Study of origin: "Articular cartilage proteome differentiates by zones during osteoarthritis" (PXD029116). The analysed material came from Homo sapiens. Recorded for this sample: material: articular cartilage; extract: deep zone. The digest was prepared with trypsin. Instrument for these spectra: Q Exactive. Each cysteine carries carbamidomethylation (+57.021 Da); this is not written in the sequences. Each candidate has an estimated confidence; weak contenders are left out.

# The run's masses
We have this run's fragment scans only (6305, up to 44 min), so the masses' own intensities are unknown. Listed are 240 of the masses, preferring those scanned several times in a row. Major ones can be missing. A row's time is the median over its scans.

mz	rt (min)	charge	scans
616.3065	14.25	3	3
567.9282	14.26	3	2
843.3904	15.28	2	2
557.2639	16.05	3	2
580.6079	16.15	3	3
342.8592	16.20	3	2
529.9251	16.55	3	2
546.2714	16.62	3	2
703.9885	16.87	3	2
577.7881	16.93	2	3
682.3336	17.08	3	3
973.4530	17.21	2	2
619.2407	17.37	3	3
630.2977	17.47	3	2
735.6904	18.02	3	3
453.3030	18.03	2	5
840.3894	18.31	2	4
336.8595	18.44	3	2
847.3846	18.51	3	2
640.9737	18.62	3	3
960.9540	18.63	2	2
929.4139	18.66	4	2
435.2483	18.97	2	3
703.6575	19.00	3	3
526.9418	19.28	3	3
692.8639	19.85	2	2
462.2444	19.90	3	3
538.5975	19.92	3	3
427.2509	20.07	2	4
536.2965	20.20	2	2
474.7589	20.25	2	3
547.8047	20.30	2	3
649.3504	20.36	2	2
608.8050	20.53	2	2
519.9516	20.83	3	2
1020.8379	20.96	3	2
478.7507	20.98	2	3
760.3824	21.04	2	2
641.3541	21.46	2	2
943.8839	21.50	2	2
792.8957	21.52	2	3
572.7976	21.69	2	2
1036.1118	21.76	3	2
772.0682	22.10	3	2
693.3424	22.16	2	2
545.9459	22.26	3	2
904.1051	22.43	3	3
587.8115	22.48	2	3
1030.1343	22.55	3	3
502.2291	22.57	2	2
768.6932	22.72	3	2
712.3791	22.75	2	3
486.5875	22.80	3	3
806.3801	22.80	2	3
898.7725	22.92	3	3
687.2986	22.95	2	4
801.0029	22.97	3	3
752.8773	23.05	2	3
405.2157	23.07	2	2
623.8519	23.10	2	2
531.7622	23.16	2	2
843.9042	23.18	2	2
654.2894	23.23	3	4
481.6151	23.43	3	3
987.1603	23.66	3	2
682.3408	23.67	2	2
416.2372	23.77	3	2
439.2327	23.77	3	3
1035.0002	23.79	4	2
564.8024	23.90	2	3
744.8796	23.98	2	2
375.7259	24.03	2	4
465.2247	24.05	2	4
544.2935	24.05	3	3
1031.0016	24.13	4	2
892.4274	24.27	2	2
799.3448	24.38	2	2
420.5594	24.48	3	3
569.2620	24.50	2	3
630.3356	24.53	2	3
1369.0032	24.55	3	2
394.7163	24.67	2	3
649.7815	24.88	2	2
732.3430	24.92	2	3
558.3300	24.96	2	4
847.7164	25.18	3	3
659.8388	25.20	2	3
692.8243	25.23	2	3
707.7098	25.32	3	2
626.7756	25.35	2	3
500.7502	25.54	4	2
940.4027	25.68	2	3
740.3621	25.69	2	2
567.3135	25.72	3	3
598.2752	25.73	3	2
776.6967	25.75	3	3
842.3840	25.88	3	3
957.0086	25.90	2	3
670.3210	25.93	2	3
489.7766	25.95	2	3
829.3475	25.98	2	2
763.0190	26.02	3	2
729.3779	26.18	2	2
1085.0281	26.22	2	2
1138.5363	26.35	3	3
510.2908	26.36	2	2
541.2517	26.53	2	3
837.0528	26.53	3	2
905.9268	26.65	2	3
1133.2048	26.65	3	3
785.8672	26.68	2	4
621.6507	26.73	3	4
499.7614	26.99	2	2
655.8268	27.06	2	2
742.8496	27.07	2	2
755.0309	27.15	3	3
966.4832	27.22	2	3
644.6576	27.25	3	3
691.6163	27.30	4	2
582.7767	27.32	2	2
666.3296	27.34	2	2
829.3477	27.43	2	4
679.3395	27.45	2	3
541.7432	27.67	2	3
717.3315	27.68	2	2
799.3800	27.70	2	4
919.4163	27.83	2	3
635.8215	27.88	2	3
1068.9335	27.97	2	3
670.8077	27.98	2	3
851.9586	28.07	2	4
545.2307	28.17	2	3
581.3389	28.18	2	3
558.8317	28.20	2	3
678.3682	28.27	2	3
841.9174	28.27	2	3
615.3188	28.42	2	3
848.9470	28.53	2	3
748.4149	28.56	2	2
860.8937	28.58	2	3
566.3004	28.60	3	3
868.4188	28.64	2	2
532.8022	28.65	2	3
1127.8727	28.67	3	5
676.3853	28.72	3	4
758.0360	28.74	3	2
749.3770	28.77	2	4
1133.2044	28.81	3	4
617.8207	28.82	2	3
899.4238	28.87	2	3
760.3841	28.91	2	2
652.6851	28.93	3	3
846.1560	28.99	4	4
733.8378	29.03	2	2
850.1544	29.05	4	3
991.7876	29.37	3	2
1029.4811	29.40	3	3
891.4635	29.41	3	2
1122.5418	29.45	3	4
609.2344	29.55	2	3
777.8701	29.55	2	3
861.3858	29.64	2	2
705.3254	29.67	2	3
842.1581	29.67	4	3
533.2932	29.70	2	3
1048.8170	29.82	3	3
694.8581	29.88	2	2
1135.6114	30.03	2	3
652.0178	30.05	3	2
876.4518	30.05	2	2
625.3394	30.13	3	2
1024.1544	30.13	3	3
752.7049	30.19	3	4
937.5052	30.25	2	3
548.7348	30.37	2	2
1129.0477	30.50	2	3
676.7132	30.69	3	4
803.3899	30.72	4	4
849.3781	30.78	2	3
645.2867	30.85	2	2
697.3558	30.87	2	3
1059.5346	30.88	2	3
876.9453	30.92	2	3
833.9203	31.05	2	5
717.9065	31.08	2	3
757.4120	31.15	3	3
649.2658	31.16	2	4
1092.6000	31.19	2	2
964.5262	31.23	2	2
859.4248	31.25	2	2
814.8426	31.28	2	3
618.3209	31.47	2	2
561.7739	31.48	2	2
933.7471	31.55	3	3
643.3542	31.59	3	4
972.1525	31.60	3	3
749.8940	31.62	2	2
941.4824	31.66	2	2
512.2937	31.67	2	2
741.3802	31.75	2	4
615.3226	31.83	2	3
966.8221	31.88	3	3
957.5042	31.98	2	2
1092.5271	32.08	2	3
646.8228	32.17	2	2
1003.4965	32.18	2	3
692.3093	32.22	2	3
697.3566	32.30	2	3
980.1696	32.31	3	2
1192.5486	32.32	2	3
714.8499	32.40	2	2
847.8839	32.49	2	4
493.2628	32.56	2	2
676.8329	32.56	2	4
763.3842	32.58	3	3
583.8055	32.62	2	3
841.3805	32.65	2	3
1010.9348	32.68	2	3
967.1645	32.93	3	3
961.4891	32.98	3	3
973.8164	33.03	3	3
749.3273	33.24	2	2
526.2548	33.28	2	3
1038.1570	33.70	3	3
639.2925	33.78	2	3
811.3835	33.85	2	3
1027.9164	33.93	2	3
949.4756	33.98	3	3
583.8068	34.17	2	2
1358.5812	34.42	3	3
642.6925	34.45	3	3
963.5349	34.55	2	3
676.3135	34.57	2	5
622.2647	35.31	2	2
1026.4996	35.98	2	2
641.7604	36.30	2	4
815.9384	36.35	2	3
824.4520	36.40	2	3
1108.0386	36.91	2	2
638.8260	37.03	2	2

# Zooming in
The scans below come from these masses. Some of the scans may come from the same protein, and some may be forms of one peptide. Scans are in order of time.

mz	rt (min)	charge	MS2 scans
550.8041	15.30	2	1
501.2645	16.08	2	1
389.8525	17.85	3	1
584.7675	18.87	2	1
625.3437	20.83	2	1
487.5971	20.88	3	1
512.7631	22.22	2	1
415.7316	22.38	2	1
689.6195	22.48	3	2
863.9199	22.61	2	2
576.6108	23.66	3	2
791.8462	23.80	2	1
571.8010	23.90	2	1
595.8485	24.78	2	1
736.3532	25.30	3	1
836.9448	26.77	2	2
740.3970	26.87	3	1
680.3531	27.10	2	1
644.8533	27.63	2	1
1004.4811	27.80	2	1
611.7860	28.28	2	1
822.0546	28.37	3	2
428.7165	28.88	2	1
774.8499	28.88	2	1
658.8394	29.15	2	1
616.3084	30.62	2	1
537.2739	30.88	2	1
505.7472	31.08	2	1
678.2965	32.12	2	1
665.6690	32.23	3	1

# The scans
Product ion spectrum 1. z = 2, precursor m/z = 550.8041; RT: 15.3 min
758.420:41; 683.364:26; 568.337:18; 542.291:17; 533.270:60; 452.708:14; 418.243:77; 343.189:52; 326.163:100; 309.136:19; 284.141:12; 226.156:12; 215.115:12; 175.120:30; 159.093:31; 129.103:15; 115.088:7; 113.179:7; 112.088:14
Proposed peptide: WRPKN(deam)SVGR
Estimated probability: 98%
Protein: Fibronectin (FN1, P02751)
Fragment assignments:
- y1, 175.120
- y4, 418.243
- y5, 533.270
- y7, 758.420
- b2, 343.189
- b4, 568.337
- b5, 683.364
- y2-17, 215.115
- b2-17, 326.163
- parent-17^2+, 542.291
- PK internal, 226.156
- imm. R-17, 112.088
- imm. W, 159.093

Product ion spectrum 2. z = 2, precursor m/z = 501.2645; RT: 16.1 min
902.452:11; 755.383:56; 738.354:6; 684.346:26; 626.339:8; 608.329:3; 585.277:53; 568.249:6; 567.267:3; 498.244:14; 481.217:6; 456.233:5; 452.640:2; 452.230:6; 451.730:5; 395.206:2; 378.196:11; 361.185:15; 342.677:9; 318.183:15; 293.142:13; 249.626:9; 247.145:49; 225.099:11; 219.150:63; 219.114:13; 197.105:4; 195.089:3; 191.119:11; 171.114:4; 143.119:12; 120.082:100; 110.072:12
Proposed peptide: VFAVSHGRE
Estimated probability: 99%
Protein: Fibronectin (FN1, P02751)
Fragment assignments:
- y3, 361.185
- y4, 498.244
- y4^2+, 249.626
- y5, 585.277
- y5^2+, 293.142
- y6, 684.346
- y6^2+, 342.677
- y7, 755.383
- y7^2+, 378.196
- y8, 902.452
- y8^2+, 451.730
- b2, 247.145
- b3, 318.183
- y4-17, 481.217
- y5-18, 567.267
- y5-17, 568.249
- y7-17, 738.354
- a2, 219.150
- AV-28 internal, 143.119
- AV internal, 171.114
- FA-28 internal, 191.119
- HG internal, 195.089
- SH-28 internal, 197.105
- FA internal, 219.114
- SH internal, 225.099
- AVSH internal, 395.206
- imm. H, 110.072
- imm. F, 120.082
- y8^2+ iso1, 452.230

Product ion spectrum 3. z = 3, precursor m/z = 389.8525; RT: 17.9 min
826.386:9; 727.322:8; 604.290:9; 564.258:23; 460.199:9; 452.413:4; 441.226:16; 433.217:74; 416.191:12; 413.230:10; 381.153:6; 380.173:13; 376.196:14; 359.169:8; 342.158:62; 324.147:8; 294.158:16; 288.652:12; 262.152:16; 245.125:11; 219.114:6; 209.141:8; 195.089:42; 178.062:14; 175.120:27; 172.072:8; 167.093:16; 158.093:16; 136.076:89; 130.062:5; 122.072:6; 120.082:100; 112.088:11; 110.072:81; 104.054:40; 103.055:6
Proposed peptide: FGHVYMGNSR
Estimated probability: 99%
Protein: Cartilage intermediate layer protein 1 (CILP, O75339)
Fragment assignments:
- y1, 175.120
- y2, 262.152
- y3, 376.196
- y4, 433.217
- y5, 564.258
- y6, 727.322
- y7, 826.386
- b3, 342.158
- b4, 441.226
- b5, 604.290
- y1-17, 158.093
- y2-17, 245.125
- y3-17, 359.169
- y4-17, 416.191
- b3-18, 324.147
- a4, 413.230
- GH-28 internal, 167.093
- GN internal, 172.072
- GH internal, 195.089
- GHV internal, 294.158
- imm. M, 104.054
- imm. H, 110.072
- imm. R-17, 112.088
- imm. F, 120.082
- imm. Y, 136.076

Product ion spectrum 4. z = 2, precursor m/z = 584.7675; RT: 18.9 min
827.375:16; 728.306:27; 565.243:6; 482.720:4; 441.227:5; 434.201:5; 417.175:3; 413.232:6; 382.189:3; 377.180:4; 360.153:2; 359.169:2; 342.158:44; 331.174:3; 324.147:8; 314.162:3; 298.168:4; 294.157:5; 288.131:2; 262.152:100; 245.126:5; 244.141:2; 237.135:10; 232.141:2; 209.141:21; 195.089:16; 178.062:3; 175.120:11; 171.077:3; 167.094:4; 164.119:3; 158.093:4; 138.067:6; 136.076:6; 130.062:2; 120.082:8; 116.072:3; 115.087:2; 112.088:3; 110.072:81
Against scan 3, this peptide measures about 0.98 Da heavier. Shared peaks include that scan's b3, b4, y1 and y2. Shifted by that mass: scan 3's y3 to 377.180, y4 to 434.201, y5 to 565.243, y6 to 728.306, y7 to 827.375.
Proposed peptide: FGHVYMGN(deam)SR
Estimated probability: 99%
Protein: Cartilage intermediate layer protein 1 (CILP, O75339)
Fragment assignments:
- y1, 175.120
- y2, 262.152
- y3, 377.180
- y4, 434.201
- y5, 565.243
- y6, 728.306
- y7, 827.375
- y8^2+, 482.720
- b3, 342.158
- b4, 441.227
- y1-17, 158.093
- y2-18, 244.141
- y2-17, 245.126
- y3-18, 359.169
- y3-17, 360.153
- y4-17, 417.175
- b3-18, 324.147
- a3, 314.162
- a4, 413.232
- GH-28 internal, 167.094
- GH internal, 195.089
- HV-28 internal, 209.141
- HV internal, 237.135
- GHV internal, 294.157
- imm. H, 110.072
- imm. R-17, 112.088
- imm. F, 120.082
- imm. Y, 136.076

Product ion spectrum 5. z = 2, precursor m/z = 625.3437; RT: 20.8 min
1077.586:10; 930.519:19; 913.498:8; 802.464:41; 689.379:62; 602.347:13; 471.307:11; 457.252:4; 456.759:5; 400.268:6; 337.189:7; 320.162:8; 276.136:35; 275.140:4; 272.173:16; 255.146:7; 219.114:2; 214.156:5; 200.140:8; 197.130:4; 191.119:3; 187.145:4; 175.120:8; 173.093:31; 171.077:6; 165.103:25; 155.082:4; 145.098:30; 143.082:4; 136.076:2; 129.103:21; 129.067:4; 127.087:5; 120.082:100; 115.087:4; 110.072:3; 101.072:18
Proposed peptide: TAFQISMAKPR
Estimated probability: 99%
Protein: Cartilage intermediate layer protein 1 (CILP, O75339)
Fragment assignments:
- y1, 175.120
- y2, 272.173
- y3, 400.268
- y4, 471.307
- y5, 602.347
- y6, 689.379
- y7, 802.464
- y8, 930.519
- y9, 1077.586
- b2, 173.093
- b3, 320.162
- y2-17, 255.146
- y8-17, 913.498
- y8-18^2+, 456.759
- y8-17^2+, 457.252
- b2-18, 155.082
- a2, 145.098
- AF-28 internal, 191.119
- AK internal, 200.140
- AF internal, 219.114
- FQ internal, 276.136
- imm. Q, 101.072
- imm. F, 120.082

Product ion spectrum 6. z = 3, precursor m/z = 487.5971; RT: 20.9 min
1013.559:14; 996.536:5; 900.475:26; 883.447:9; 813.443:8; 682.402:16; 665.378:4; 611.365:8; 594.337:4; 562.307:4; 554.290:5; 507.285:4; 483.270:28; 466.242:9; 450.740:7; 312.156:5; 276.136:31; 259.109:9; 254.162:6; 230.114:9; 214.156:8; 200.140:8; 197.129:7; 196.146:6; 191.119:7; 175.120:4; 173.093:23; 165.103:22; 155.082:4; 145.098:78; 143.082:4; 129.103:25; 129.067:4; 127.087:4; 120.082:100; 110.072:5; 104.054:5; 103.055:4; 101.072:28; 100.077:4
Relative to scan 5, this peptide measures about 211.10 Da heavier. Shared peaks include scan 5's b2. Moved by the same mass: that scan's y2 to 483.270 (y4 here), y3 to 611.365 (y5 here), y4 to 682.402 (y6 here), y5 to 813.443 (y7 here), y6 to 900.475 (y8 here).
Proposed peptide: TAFQISMAKPRPN
Estimated probability: 99%
Protein: Cartilage intermediate layer protein 1 (CILP, O75339)
Fragment assignments:
- y2, 230.114
- y4, 483.270
- y5, 611.365
- y6, 682.402
- y7, 813.443
- y8, 900.475
- y8^2+, 450.740
- y9, 1013.559
- y9^2+, 507.285
- b2, 173.093
- y4-17, 466.242
- y5-17, 594.337
- y6-17, 665.378
- y8-17, 883.447
- y9-17, 996.536
- y10-18^2+, 562.307
- b2-18, 155.082
- a2, 145.098
- AK internal, 200.140
- PR internal, 254.162
- FQ internal, 276.136
- imm. Q, 101.072
- imm. M, 104.054
- imm. F, 120.082

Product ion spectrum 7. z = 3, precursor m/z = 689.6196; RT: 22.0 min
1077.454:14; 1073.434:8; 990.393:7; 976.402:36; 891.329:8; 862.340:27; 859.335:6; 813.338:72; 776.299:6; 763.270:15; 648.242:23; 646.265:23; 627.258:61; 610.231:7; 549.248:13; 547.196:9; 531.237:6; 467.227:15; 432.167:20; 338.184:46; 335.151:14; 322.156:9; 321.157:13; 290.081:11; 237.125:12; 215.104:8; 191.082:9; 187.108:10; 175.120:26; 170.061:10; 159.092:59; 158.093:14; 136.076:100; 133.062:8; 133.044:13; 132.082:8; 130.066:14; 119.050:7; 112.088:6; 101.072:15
Proposed peptide: VDCRN(deam)TDQTYWCEYR
Estimated probability: 98%
Protein: Fibroblast growth factor-binding protein 2 (FGFBP2, Q9BYJ0)
Fragment assignments:
- y1, 175.120
- y2, 338.184
- y3, 467.227
- y4, 627.258
- y5, 813.338
- y6, 976.402
- y7, 1077.454
- b2, 215.104
- b4, 531.237
- b5, 646.265
- b7, 862.340
- b8, 990.393
- y1-17, 158.093
- y2-17, 321.157
- y4-17, 610.231
- b9-18, 1073.434
- a2, 187.108
- CE internal, 290.081
- DCR internal, 432.167
- DCRN(deam) internal, 547.196
- imm. Q, 101.072
- imm. R-17, 112.088
- imm. C(cam), 133.044
- imm. Y, 136.076
- imm. W, 159.092

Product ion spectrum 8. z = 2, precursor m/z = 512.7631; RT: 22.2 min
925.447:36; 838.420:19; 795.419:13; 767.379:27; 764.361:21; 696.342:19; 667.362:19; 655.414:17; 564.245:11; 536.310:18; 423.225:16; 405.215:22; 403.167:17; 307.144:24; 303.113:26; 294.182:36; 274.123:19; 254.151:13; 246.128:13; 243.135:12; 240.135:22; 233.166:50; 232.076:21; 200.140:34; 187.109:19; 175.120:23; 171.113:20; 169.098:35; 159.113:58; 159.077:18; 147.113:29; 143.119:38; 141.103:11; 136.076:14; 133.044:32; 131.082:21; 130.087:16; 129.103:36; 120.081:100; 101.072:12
Proposed peptide: VSAACLEFK
Estimated probability: 99%
Protein: Cartilage intermediate layer protein 1 (CILP, O75339)
Fragment assignments:
- y1, 147.113
- y2, 294.182
- y3, 423.225
- y4, 536.310
- y5, 696.342
- y6, 767.379
- y7, 838.420
- y8, 925.447
- b2, 187.109
- y1-18, 129.103
- y1-17, 130.087
- y3-18, 405.215
- b2-18, 169.098
- b3-18, 240.135
- a2, 159.113
- SA-28 internal, 131.082
- SA internal, 159.077
- AC internal, 232.076
- LE internal, 243.135
- CL-28 internal, 246.128
- CL internal, 274.123
- AAC internal, 303.113
- CLE internal, 403.167
- imm. F, 120.081
- imm. C(cam), 133.044

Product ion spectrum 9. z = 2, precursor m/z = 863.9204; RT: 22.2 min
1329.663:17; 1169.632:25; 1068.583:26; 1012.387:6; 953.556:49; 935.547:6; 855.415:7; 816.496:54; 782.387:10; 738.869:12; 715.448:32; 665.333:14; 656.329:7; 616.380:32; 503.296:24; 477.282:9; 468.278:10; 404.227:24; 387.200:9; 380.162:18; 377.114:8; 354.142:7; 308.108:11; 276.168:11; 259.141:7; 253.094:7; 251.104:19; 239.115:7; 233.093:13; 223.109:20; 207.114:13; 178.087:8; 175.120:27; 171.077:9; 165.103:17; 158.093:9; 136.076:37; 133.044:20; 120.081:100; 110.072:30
Proposed peptide: YSFCTDHTVLVQTR
Estimated probability: 99%
Protein: Fibronectin (FN1, P02751)
Fragment assignments:
- y1, 175.120
- y2, 276.168
- y3, 404.227
- y4, 503.296
- y5, 616.380
- y6, 715.448
- y7, 816.496
- y8, 953.556
- y8^2+, 477.282
- y9, 1068.583
- y10, 1169.632
- y11, 1329.663
- y11^2+, 665.333
- y12^2+, 738.869
- y13^2+, 782.387
- b2, 251.104
- b8, 1012.387
- y1-17, 158.093
- y2-17, 259.141
- y3-17, 387.200
- y8-18, 935.547
- y8-18^2+, 468.278
- y11-18^2+, 656.329
- b2-18, 233.093
- b3-18, 380.162
- a2, 223.109
- HT internal, 239.115
- DH internal, 253.094
- FC internal, 308.108
- TDH internal, 354.142
- CTD internal, 377.114
- imm. H, 110.072
- imm. F, 120.081
- imm. C(cam), 133.044
- imm. Y, 136.076

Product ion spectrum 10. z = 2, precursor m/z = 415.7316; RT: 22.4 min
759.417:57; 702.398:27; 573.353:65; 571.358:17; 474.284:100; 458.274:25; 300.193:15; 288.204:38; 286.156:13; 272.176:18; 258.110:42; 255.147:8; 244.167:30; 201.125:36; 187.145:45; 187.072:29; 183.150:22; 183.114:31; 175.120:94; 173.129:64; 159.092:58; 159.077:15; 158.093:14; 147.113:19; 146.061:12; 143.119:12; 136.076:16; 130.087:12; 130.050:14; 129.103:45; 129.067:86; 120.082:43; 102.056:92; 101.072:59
Proposed peptide: AGEVWLR
Estimated probability: 99%
Protein: Fibroblast growth factor-binding protein 2 (FGFBP2, Q9BYJ0)
Fragment assignments:
- y1, 175.120
- y2, 288.204
- y3, 474.284
- y4, 573.353
- y5, 702.398
- y6, 759.417
- b2, 129.067
- b3, 258.110
- y1-17, 158.093
- a2, 101.072
- GE-28 internal, 159.077
- GE internal, 187.072
- VW internal, 286.156
- imm. E, 102.056
- imm. W, 159.092

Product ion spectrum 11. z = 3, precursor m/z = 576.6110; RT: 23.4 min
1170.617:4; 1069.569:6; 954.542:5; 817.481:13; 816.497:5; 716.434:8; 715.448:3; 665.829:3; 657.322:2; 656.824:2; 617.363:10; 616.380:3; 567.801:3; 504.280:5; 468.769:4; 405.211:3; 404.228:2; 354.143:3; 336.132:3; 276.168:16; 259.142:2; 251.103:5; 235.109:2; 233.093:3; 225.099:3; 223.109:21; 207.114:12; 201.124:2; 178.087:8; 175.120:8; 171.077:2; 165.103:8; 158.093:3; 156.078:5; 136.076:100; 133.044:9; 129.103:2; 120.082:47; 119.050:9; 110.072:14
Against scan 9, this peptide measures about 0.98 Da heavier. The peaks in common include that scan's b2, y1 and y2. Moved by the same mass: that scan's y3 to 405.211, y4 to 504.280, y5 to 617.363, y6 to 716.434, y7 to 817.481.
Proposed peptide: YSFCTDHTVLVQ(deam)TR
Estimated probability: 98%
Protein: Fibronectin (FN1, P02751)
Fragment assignments:
- y1, 175.120
- y2, 276.168
- y3, 405.211
- y4, 504.280
- y5, 617.363
- y6, 716.434
- y7, 817.481
- y8, 954.542
- y9, 1069.569
- y10, 1170.617
- y11^2+, 665.829
- b2, 251.103
- y1-17, 158.093
- y2-17, 259.142
- y8-18^2+, 468.769
- y11-18^2+, 656.824
- b2-18, 233.093
- a2, 223.109
- TV internal, 201.124
- SF-28 internal, 207.114
- SF internal, 235.109
- TDH-18 internal, 336.132
- TDH internal, 354.143
- imm. H, 110.072
- imm. F, 120.082
- imm. C(cam), 133.044
- imm. Y, 136.076
- y11-18^2+ iso1, 657.322

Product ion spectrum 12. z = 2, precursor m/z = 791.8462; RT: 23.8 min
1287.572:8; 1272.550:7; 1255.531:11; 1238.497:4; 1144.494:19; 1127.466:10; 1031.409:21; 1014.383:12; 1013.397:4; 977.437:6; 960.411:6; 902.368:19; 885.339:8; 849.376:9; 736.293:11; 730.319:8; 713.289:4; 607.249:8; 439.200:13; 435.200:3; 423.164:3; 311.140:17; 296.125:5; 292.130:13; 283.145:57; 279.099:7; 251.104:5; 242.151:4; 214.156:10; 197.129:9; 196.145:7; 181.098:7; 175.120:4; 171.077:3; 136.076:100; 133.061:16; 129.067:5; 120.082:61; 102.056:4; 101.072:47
Proposed peptide: FYQIEGDRYDYN
Estimated probability: 99%
Protein: Cartilage intermediate layer protein 1 (CILP, O75339)
Fragment assignments:
- y1, 133.061
- y2, 296.125
- y5, 730.319
- y7, 902.368
- y8, 1031.409
- y9, 1144.494
- y10, 1272.550
- b2, 311.140
- b3, 439.200
- b10, 1287.572
- y2-17, 279.099
- y5-17, 713.289
- y7-17, 885.339
- y8-18, 1013.397
- y8-17, 1014.383
- y9-17, 1127.466
- y10-17, 1255.531
- a2, 283.145
- QI-28 internal, 214.156
- QI internal, 242.151
- YQ internal, 292.130
- DRY internal, 435.200
- imm. Q, 101.072
- imm. E, 102.056
- imm. F, 120.082
- imm. Y, 136.076

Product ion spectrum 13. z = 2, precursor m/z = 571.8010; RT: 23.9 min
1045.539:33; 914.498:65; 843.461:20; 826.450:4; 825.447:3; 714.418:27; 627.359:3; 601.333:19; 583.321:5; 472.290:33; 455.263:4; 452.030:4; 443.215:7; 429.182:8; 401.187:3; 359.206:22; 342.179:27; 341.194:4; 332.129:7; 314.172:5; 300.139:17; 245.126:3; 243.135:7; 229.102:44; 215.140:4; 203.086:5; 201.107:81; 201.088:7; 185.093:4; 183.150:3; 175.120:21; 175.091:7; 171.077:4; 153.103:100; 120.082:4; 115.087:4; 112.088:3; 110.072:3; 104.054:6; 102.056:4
Proposed peptide: PMAELEIPSR
Estimated probability: 99%
Protein: Cartilage intermediate layer protein 1 (CILP, O75339)
Fragment assignments:
- y1, 175.120
- y3, 359.206
- y4, 472.290
- y5, 601.333
- y6, 714.418
- y7, 843.461
- y8, 914.498
- y9, 1045.539
- b2, 229.102
- b3, 300.139
- b4, 429.182
- y2-17, 245.126
- y3-18, 341.194
- y3-17, 342.179
- y4-17, 455.263
- y5-18, 583.321
- y7-18, 825.447
- a2, 201.107
- a4, 401.187
- MA-28 internal, 175.091
- PS internal, 185.093
- AE internal, 201.088
- MA internal, 203.086
- EL-28 internal, 215.140
- EL internal, 243.135
- AEL internal, 314.172
- MAE internal, 332.129
- AELE internal, 443.215
- imm. E, 102.056
- imm. M, 104.054
- imm. R-17, 112.088
- y7-18 iso1, 826.450

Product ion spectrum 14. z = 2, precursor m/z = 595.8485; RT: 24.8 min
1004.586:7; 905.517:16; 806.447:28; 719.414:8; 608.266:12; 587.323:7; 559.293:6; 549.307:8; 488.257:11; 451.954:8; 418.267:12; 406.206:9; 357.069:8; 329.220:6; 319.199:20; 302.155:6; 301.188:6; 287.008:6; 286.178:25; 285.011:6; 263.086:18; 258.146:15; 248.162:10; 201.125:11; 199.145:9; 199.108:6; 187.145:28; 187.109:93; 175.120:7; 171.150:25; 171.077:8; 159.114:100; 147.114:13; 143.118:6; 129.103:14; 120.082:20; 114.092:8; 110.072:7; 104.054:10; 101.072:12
Proposed peptide: SVVVSGLMVATK
Estimated probability: 99%
Protein: Fibronectin (FN1, P02751)
Fragment assignments:
- y1, 147.114
- y2, 248.162
- y3, 319.199
- y4, 418.267
- y5, 549.307
- y7, 719.414
- y8, 806.447
- y9, 905.517
- y10, 1004.586
- b2, 187.109
- b3, 286.178
- y1-18, 129.103
- y3-18, 301.188
- a2, 159.114
- VV-28 internal, 171.150
- VV internal, 199.145
- SGL internal, 258.146
- GLM internal, 302.155
- imm. M, 104.054

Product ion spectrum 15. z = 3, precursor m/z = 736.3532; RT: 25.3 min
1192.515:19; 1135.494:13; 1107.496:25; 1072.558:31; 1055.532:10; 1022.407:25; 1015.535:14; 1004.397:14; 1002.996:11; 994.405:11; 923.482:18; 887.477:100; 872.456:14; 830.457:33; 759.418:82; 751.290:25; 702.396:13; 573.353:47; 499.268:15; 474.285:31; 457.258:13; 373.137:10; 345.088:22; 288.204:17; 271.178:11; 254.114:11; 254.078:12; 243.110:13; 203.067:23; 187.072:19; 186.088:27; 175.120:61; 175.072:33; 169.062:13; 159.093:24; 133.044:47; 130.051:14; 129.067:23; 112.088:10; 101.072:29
Against scan 10, the neutral mass is about 1376.59 Da heavier. The peaks in common include scan 10's y1, y2, y3, y4, y5 and y6.
Proposed peptide: DSCTMRPSSLGQGAGEVWLR
Estimated probability: 99%
Protein: Fibroblast growth factor-binding protein 2 (FGFBP2, Q9BYJ0)
Fragment assignments:
- y1, 175.120
- y2, 288.204
- y3, 474.285
- y4, 573.353
- y5, 702.396
- y6, 759.418
- y7, 830.457
- y8, 887.477
- y9, 1015.535
- y10, 1072.558
- y16^2+, 872.456
- y18^2+, 1002.996
- b2, 203.067
- b6, 751.290
- b9, 1022.407
- b10, 1135.494
- b11, 1192.515
- y2-17, 271.178
- y3-17, 457.258
- y9-18^2+, 499.268
- y10-17, 1055.532
- b3-18, 345.088
- b9-18, 1004.397
- a2, 175.072
- a10, 1107.496
- GA internal, 129.067
- GE-18 internal, 169.062
- GQ internal, 186.088
- GE internal, 187.072
- GQG internal, 243.110
- imm. Q, 101.072
- imm. R-17, 112.088
- imm. C(cam), 133.044
- imm. W, 159.093

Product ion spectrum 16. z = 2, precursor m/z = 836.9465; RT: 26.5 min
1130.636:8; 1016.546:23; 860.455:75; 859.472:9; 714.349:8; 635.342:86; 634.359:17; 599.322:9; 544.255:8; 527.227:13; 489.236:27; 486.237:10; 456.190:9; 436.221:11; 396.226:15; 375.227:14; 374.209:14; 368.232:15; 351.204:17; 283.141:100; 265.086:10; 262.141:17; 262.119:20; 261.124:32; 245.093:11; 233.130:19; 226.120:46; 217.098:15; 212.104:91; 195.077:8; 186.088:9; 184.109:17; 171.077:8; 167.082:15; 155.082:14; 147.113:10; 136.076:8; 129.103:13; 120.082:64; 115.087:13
Proposed peptide: FNPNAIGVPQPYLN(deam)K
Estimated probability: 98%
Protein: Cartilage intermediate layer protein 1 (CILP, O75339)
Fragment assignments:
- y1, 147.113
- y2, 262.141
- y3, 375.227
- y5, 635.342
- y7, 860.455
- y9, 1016.546
- b2, 262.119
- b5, 544.255
- y1-18, 129.103
- b2-17, 245.093
- b4-17, 456.190
- b5-17, 527.227
- PNA internal, 283.141
- PYL internal, 374.209
- PNAI internal, 396.226
- PQPY internal, 486.237
- PYLN(deam) internal, 489.236
- PQPYL internal, 599.322
- PQPYLN(deam) internal, 714.349
- imm. F, 120.082
- imm. Y, 136.076

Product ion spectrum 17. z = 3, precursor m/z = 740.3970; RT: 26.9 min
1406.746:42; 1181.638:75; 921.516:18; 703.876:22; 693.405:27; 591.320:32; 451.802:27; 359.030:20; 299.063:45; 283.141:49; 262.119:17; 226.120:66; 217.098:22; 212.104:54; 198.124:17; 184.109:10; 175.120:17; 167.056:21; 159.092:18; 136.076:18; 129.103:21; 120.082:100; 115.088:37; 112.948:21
Against scan 16, this peptide measures about 546.29 Da heavier. Shared peaks include scan 16's b2. Shifted by that mass: scan 16's y1 to 693.405 (y5 here), y3 to 921.516 (y7 here), y5 to 1181.638 (y9 here), y7 to 1406.746 (y11 here).
Proposed peptide: FNPNAIGVPQPYLN(deam)KLNYR
Estimated probability: 85%
Close rivals: another sequence or form (prob. 15%)
Protein: Cartilage intermediate layer protein 1 (CILP, O75339)
Fragment assignments:
- y1, 175.120
- y5, 693.405
- y7, 921.516
- y9, 1181.638
- y9^2+, 591.320
- y11, 1406.746
- y11^2+, 703.876
- b2, 262.119
- NP-28 internal, 184.109
- PQ-28 internal, 198.124
- NP internal, 212.104
- PQ internal, 226.120
- PNA internal, 283.141
- imm. F, 120.082
- imm. Y, 136.076

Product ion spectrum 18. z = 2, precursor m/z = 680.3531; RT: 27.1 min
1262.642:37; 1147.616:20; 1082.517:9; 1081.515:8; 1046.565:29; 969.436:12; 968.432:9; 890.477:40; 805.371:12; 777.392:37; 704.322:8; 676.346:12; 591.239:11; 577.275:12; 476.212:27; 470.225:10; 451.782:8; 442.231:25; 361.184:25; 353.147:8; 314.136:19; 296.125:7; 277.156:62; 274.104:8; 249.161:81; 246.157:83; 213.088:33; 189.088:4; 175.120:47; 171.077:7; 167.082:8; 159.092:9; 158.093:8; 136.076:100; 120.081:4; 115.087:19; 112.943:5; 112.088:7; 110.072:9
Proposed peptide: PDTGVLTVSWER
Estimated probability: 99%
Protein: Fibronectin (FN1, P02751)
Fragment assignments:
- y1, 175.120
- y4, 577.275
- y5, 676.346
- y6, 777.392
- y7, 890.477
- y9, 1046.565
- y10, 1147.616
- y11, 1262.642
- b2, 213.088
- b3, 314.136
- b5, 470.225
- y1-17, 158.093
- b3-18, 296.125
- b4-18, 353.147
- a5, 442.231
- DTG internal, 274.104
- imm. R-17, 112.088
- imm. W, 159.092

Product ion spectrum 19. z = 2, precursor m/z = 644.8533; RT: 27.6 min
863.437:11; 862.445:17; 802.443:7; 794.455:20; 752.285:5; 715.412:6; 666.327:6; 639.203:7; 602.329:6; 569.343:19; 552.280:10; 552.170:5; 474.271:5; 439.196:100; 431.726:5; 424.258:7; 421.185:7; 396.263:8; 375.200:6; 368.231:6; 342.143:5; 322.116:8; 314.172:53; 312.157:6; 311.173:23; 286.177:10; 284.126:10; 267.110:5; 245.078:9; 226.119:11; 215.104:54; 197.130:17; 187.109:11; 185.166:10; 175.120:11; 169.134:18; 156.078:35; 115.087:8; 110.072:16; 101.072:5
Proposed peptide: VDVIPVNLPGEH
Estimated probability: 99%
Protein: Fibronectin (FN1, P02751)
Fragment assignments:
- y1, 156.078
- y3, 342.143
- y4, 439.196
- y5, 552.280
- y6, 666.327
- y8, 862.445
- y8^2+, 431.726
- b2, 215.104
- b3, 314.172
- y2-18, 267.110
- y4-18, 421.185
- a2, 187.109
- a3, 286.177
- PV-28 internal, 169.134
- PV internal, 197.130
- PGE internal, 284.126
- PVN internal, 311.173
- IPVN internal, 424.258
- imm. H, 110.072

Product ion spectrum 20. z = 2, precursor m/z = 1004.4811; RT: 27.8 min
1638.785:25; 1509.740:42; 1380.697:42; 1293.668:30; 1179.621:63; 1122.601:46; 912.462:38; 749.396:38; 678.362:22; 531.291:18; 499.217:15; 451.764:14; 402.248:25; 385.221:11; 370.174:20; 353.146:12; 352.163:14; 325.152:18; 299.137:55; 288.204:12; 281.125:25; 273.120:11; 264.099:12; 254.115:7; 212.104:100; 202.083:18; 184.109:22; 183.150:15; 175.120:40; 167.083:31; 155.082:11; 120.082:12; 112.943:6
Proposed peptide: PNSAEESNGPIYAFENLR
Estimated probability: 98%
Protein: Cartilage intermediate layer protein 1 (CILP, O75339)
Fragment assignments:
- y1, 175.120
- y2, 288.204
- y3, 402.248
- y4, 531.291
- y5, 678.362
- y6, 749.396
- y7, 912.462
- y9, 1122.601
- y10, 1179.621
- y11, 1293.668
- y12, 1380.697
- y13, 1509.740
- y14, 1638.785
- b2, 212.104
- b3, 299.137
- b4, 370.174
- b5, 499.217
- y3-17, 385.221
- b3-18, 281.125
- b4-18, 352.163
- b4-17, 353.146
- a2, 184.109
- GP internal, 155.082
- NS internal, 202.083
- NSA internal, 273.120
- imm. F, 120.082

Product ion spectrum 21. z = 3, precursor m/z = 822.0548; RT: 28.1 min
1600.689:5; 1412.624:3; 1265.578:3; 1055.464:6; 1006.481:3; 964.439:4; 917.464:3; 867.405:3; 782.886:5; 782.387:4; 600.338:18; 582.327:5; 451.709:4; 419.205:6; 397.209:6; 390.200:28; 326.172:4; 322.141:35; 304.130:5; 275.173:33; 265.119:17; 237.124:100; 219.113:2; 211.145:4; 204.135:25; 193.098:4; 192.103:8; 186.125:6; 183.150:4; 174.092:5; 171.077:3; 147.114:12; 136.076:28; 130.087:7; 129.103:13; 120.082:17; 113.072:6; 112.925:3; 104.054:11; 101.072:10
Proposed peptide: TYGMFSVDFRDEVTSEPLN(deam)AGK
Estimated probability: 90%
Protein: Cartilage intermediate layer protein 1 (CILP, O75339)
Fragment assignments:
- y1, 147.114
- y2, 204.135
- y3, 275.173
- y4, 390.200
- y6, 600.338
- y9, 917.464
- y14^2+, 782.387
- y18^2+, 1006.481
- b2, 265.119
- b3, 322.141
- y1-18, 129.103
- y1-17, 130.087
- y2-18, 186.125
- b3-18, 304.130
- a2, 237.124
- PL-28 internal, 183.150
- PL internal, 211.145
- PLN(deam) internal, 326.172
- PLN(deam)A internal, 397.209
- DFR internal, 419.205
- imm. M, 104.054
- imm. F, 120.082
- imm. Y, 136.076
- y14^2+ iso1, 782.886

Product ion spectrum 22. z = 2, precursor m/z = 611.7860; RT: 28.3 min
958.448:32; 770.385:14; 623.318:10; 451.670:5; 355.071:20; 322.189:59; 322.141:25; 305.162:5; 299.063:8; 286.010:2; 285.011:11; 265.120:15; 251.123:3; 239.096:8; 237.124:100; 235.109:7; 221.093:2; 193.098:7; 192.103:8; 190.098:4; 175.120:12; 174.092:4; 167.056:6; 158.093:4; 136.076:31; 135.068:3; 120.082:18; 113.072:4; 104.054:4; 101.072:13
Proposed peptide: TYGMFSVDFR
Estimated probability: 99%
Protein: Cartilage intermediate layer protein 1 (CILP, O75339)
Fragment assignments:
- y1, 175.120
- y2, 322.189
- y5, 623.318
- y6, 770.385
- y8, 958.448
- b2, 265.120
- b3, 322.141
- y1-17, 158.093
- y2-17, 305.162
- a2, 237.124
- YG-28 internal, 193.098
- YG internal, 221.093
- FS internal, 235.109
- imm. M, 104.054
- imm. F, 120.082
- imm. Y, 136.076

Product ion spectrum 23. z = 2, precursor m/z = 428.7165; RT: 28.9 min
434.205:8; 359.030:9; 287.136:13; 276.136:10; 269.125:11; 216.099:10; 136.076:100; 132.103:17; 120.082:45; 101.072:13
Proposed peptide: QSAFQYL
Estimated probability: 95%
Protein: Cartilage intermediate layer protein 1 (CILP, O75339)
Fragment assignments:
- y1, 132.103
- b2, 216.099
- b3, 287.136
- b4, 434.205
- b3-18, 269.125
- a1, 101.072
- FQ internal, 276.136
- imm. F, 120.082
- imm. Y, 136.076

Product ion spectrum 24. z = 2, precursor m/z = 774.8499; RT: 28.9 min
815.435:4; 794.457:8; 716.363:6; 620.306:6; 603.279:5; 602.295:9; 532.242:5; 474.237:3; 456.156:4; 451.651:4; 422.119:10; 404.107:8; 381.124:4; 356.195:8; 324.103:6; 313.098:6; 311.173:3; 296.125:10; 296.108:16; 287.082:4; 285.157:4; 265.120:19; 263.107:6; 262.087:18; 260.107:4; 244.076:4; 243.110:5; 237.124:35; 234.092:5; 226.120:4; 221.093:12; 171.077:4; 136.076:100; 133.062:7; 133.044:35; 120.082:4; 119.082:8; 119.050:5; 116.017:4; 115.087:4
Proposed peptide: TYLGNALVCTCYGG
Estimated probability: 90%
Protein: Fibronectin (FN1, P02751)
Fragment assignments:
- y2, 133.062
- y3, 296.125
- y4, 456.156
- b2, 265.120
- b6, 620.306
- b5-17, 532.242
- b6-18, 602.295
- b6-17, 603.279
- b7-17, 716.363
- b8-17, 815.435
- a2, 237.124
- YG internal, 221.093
- CT-28 internal, 234.092
- GNA internal, 243.110
- CT-18 internal, 244.076
- VC internal, 260.107
- CT internal, 262.087
- LGN internal, 285.157
- CY-28 internal, 296.108
- CY internal, 324.103
- LGNA internal, 356.195
- CYG internal, 381.124
- CTC-18 internal, 404.107
- CTC internal, 422.119
- LVCT internal, 474.237
- imm. C(cam), 133.044
- imm. Y, 136.076

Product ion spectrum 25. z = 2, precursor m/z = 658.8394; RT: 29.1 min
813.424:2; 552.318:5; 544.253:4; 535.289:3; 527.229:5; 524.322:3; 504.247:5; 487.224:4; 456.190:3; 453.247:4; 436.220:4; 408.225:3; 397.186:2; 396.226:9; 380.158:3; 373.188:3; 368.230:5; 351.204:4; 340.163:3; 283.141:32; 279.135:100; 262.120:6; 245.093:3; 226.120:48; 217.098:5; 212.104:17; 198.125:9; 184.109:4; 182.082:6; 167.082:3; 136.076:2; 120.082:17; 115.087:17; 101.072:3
Compared with scan 16, this peptide measures about 356.21 Da lighter. Recurring here: scan 16's b2 and b5. Moved by the same mass: scan 16's y5 to 279.135 (y2 here), y7 to 504.247 (y4 here).
Proposed peptide: FNPNAIGVPQPY
Estimated probability: 90%
Protein: Cartilage intermediate layer protein 1 (CILP, O75339)
Fragment assignments:
- y1, 182.082
- y2, 279.135
- y4, 504.247
- b2, 262.120
- b5, 544.253
- b8, 813.424
- y4-17, 487.224
- b2-17, 245.093
- b4-17, 456.190
- b5-17, 527.229
- NP-28 internal, 184.109
- PQ-28 internal, 198.125
- NP internal, 212.104
- PQ internal, 226.120
- PNA internal, 283.141
- PNAI internal, 396.226
- NPNA internal, 397.186
- PNAIG internal, 453.247
- PNAIGV internal, 552.318
- imm. Q, 101.072
- imm. F, 120.082
- imm. Y, 136.076

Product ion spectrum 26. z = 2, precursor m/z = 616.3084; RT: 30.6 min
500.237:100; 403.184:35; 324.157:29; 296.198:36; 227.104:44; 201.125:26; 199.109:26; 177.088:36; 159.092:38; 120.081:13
Proposed peptide: VTIMWTPPESA
Estimated probability: 90%
Protein: Fibronectin (FN1, P02751)
Fragment assignments:
- y2, 177.088
- y4, 403.184
- y5, 500.237
- b2, 201.125
- b3-18, 296.198
- TP internal, 199.109
- PE internal, 227.104
- PPE internal, 324.157
- imm. W, 159.092

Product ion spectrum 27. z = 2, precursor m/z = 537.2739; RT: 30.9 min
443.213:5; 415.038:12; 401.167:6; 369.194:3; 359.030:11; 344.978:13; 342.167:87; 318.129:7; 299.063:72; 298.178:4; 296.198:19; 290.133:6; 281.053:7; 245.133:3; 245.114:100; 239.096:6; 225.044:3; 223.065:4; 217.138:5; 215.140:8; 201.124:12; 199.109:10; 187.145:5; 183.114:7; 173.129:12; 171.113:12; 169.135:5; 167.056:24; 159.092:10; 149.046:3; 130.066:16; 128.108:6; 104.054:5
Relative to scan 26, the neutral mass is about 158.07 Da lighter. Shared peaks include that scan's b2. Moved by the same mass: scan 26's y4 to 245.114 (y2 here), y5 to 342.167 (y3 here).
Proposed peptide: VTIMWTPPE
Estimated probability: 98%
Protein: Fibronectin (FN1, P02751)
Fragment assignments:
- y2, 245.114
- y3, 342.167
- y4, 443.213
- b2, 201.124
- b2-18, 183.114
- b3-18, 296.198
- a2, 173.129
- TP-28 internal, 171.113
- TI-28 internal, 187.145
- TP internal, 199.109
- TI internal, 215.140
- IM-28 internal, 217.138
- IM internal, 245.133
- MW-28 internal, 290.133
- MW internal, 318.129
- imm. M, 104.054
- imm. W, 159.092

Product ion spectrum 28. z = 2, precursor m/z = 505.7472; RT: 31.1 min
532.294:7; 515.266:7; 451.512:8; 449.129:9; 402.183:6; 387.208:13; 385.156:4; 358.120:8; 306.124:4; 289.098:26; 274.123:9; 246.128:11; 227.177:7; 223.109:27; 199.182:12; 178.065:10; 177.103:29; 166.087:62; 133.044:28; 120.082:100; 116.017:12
Proposed peptide: LLCQCLGF
Estimated probability: 99%
Protein: Fibronectin (FN1, P02751)
Fragment assignments:
- y1, 166.087
- y2, 223.109
- b2, 227.177
- b3, 387.208
- b4, 515.266
- a2, 199.182
- LC-28 internal, 246.128
- LC internal, 274.123
- CQ internal, 289.098
- LCQ internal, 402.183
- CQC internal, 449.129
- imm. F, 120.082
- imm. C(cam), 133.044

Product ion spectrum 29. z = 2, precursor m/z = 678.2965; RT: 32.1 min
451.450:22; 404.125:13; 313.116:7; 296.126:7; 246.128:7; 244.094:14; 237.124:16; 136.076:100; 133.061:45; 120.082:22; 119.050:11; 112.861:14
Proposed peptide: DQCIVDDITYN
Estimated probability: 75%
Close rivals: another sequence or form (prob. 25%)
Protein: Fibronectin (FN1, P02751), if the peptide is right
Fragment assignments:
- y1, 133.061
- y2, 296.126
- b2, 244.094
- b3, 404.125
- imm. Y, 136.076

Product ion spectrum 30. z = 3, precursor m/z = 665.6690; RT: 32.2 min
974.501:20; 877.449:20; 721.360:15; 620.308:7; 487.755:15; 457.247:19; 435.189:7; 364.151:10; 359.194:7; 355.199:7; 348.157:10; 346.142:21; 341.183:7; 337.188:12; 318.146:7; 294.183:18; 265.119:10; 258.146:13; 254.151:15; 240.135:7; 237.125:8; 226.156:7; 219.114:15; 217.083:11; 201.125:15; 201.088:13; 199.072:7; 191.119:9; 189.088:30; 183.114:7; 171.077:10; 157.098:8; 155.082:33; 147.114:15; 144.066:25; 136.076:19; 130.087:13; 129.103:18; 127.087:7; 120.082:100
Proposed peptide: N(deam)TFAEVTGLSPGVTYYFK
Estimated probability: 98%
Protein: Fibronectin (FN1, P02751)
Fragment assignments:
- y1, 147.114
- y2, 294.183
- y3, 457.247
- y4, 620.308
- y5, 721.360
- y7, 877.449
- y8, 974.501
- y8^2+, 487.755
- b2, 217.083
- b3, 364.151
- b4, 435.189
- y1-18, 129.103
- y1-17, 130.087
- b2-18, 199.072
- b3-18, 346.142
- a2, 189.088
- PG-28 internal, 127.087
- PG internal, 155.082
- GV internal, 157.098
- VT-18 internal, 183.114
- FA-28 internal, 191.119
- AE internal, 201.088
- VT internal, 201.125
- FA internal, 219.114
- TY-28 internal, 237.125
- VTG-18 internal, 240.135
- PGV internal, 254.151
- VTG internal, 258.146
- TY internal, 265.119
- SPGV internal, 341.183
- FAE internal, 348.157
- GLSP internal, 355.199
- TGLS internal, 359.194
- imm. F, 120.082
- imm. Y, 136.076

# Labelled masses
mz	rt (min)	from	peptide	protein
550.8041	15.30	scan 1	WRPKN(deam)SVGR	FN1
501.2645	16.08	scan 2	VFAVSHGRE	FN1
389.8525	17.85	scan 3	FGHVYMGNSR	CILP
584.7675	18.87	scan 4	FGHVYMGN(deam)SR	CILP
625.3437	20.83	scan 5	TAFQISMAKPR	CILP
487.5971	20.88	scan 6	TAFQISMAKPRPN	CILP
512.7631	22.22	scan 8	VSAACLEFK	CILP
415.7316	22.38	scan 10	AGEVWLR	FGFBP2
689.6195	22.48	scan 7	VDCRN(deam)TDQTYWCEYR	FGFBP2
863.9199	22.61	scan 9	YSFCTDHTVLVQTR	FN1
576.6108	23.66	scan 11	YSFCTDHTVLVQ(deam)TR	FN1
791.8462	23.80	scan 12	FYQIEGDRYDYN	CILP
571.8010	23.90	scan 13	PMAELEIPSR	CILP
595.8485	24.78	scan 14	SVVVSGLMVATK	FN1
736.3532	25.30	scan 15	DSCTMRPSSLGQGAGEVWLR	FGFBP2
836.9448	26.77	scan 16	FNPNAIGVPQPYLN(deam)K	CILP
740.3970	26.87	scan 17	FNPNAIGVPQPYLN(deam)KLNYR	CILP
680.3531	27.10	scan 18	PDTGVLTVSWER	FN1
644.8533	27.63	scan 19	VDVIPVNLPGEH	FN1
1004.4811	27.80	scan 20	PNSAEESNGPIYAFENLR	CILP
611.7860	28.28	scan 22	TYGMFSVDFR	CILP
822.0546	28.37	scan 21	TYGMFSVDFRDEVTSEPLN(deam)AGK	CILP
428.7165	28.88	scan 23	QSAFQYL	CILP
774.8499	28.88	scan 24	TYLGNALVCTCYGG	FN1
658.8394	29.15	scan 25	FNPNAIGVPQPY	CILP
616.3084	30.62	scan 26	VTIMWTPPESA	FN1
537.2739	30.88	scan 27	VTIMWTPPE	FN1
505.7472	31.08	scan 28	LLCQCLGF	FN1
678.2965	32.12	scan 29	DQCIVDDITYN (uncertain)	FN1, if the peptide is right
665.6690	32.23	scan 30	N(deam)TFAEVTGLSPGVTYYFK	FN1

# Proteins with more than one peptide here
- Scans 1, 2, 9, 11, 14, 18, 19, 24, 26, 27, 28 and 30: 11 peptides of Fibronectin (FN1, P02751). These scans cover residues 68-81, 398-411, 645-653, 923-933, 939-950, 959-985, 1186-1197, 1867-1878 and 2322-2329 of its 2477 residues. Scan 29 may belong here too.
- Scans 3, 4, 5, 6, 8, 12, 13, 16, 17, 20, 21, 22, 23 and 25: 13 peptides of Cartilage intermediate layer protein 1 (CILP, O75339). These scans cover residues 507-516, 597-606, 656-677, 842-860, 872-900, 914-925, 1001-1009 and 1127-1133 of its 1184 residues.
- Scans 7, 10 and 15: 3 peptides of Fibroblast growth factor-binding protein 2 (FGFBP2, Q9BYJ0). These scans cover residues 41-75 of its 223 residues.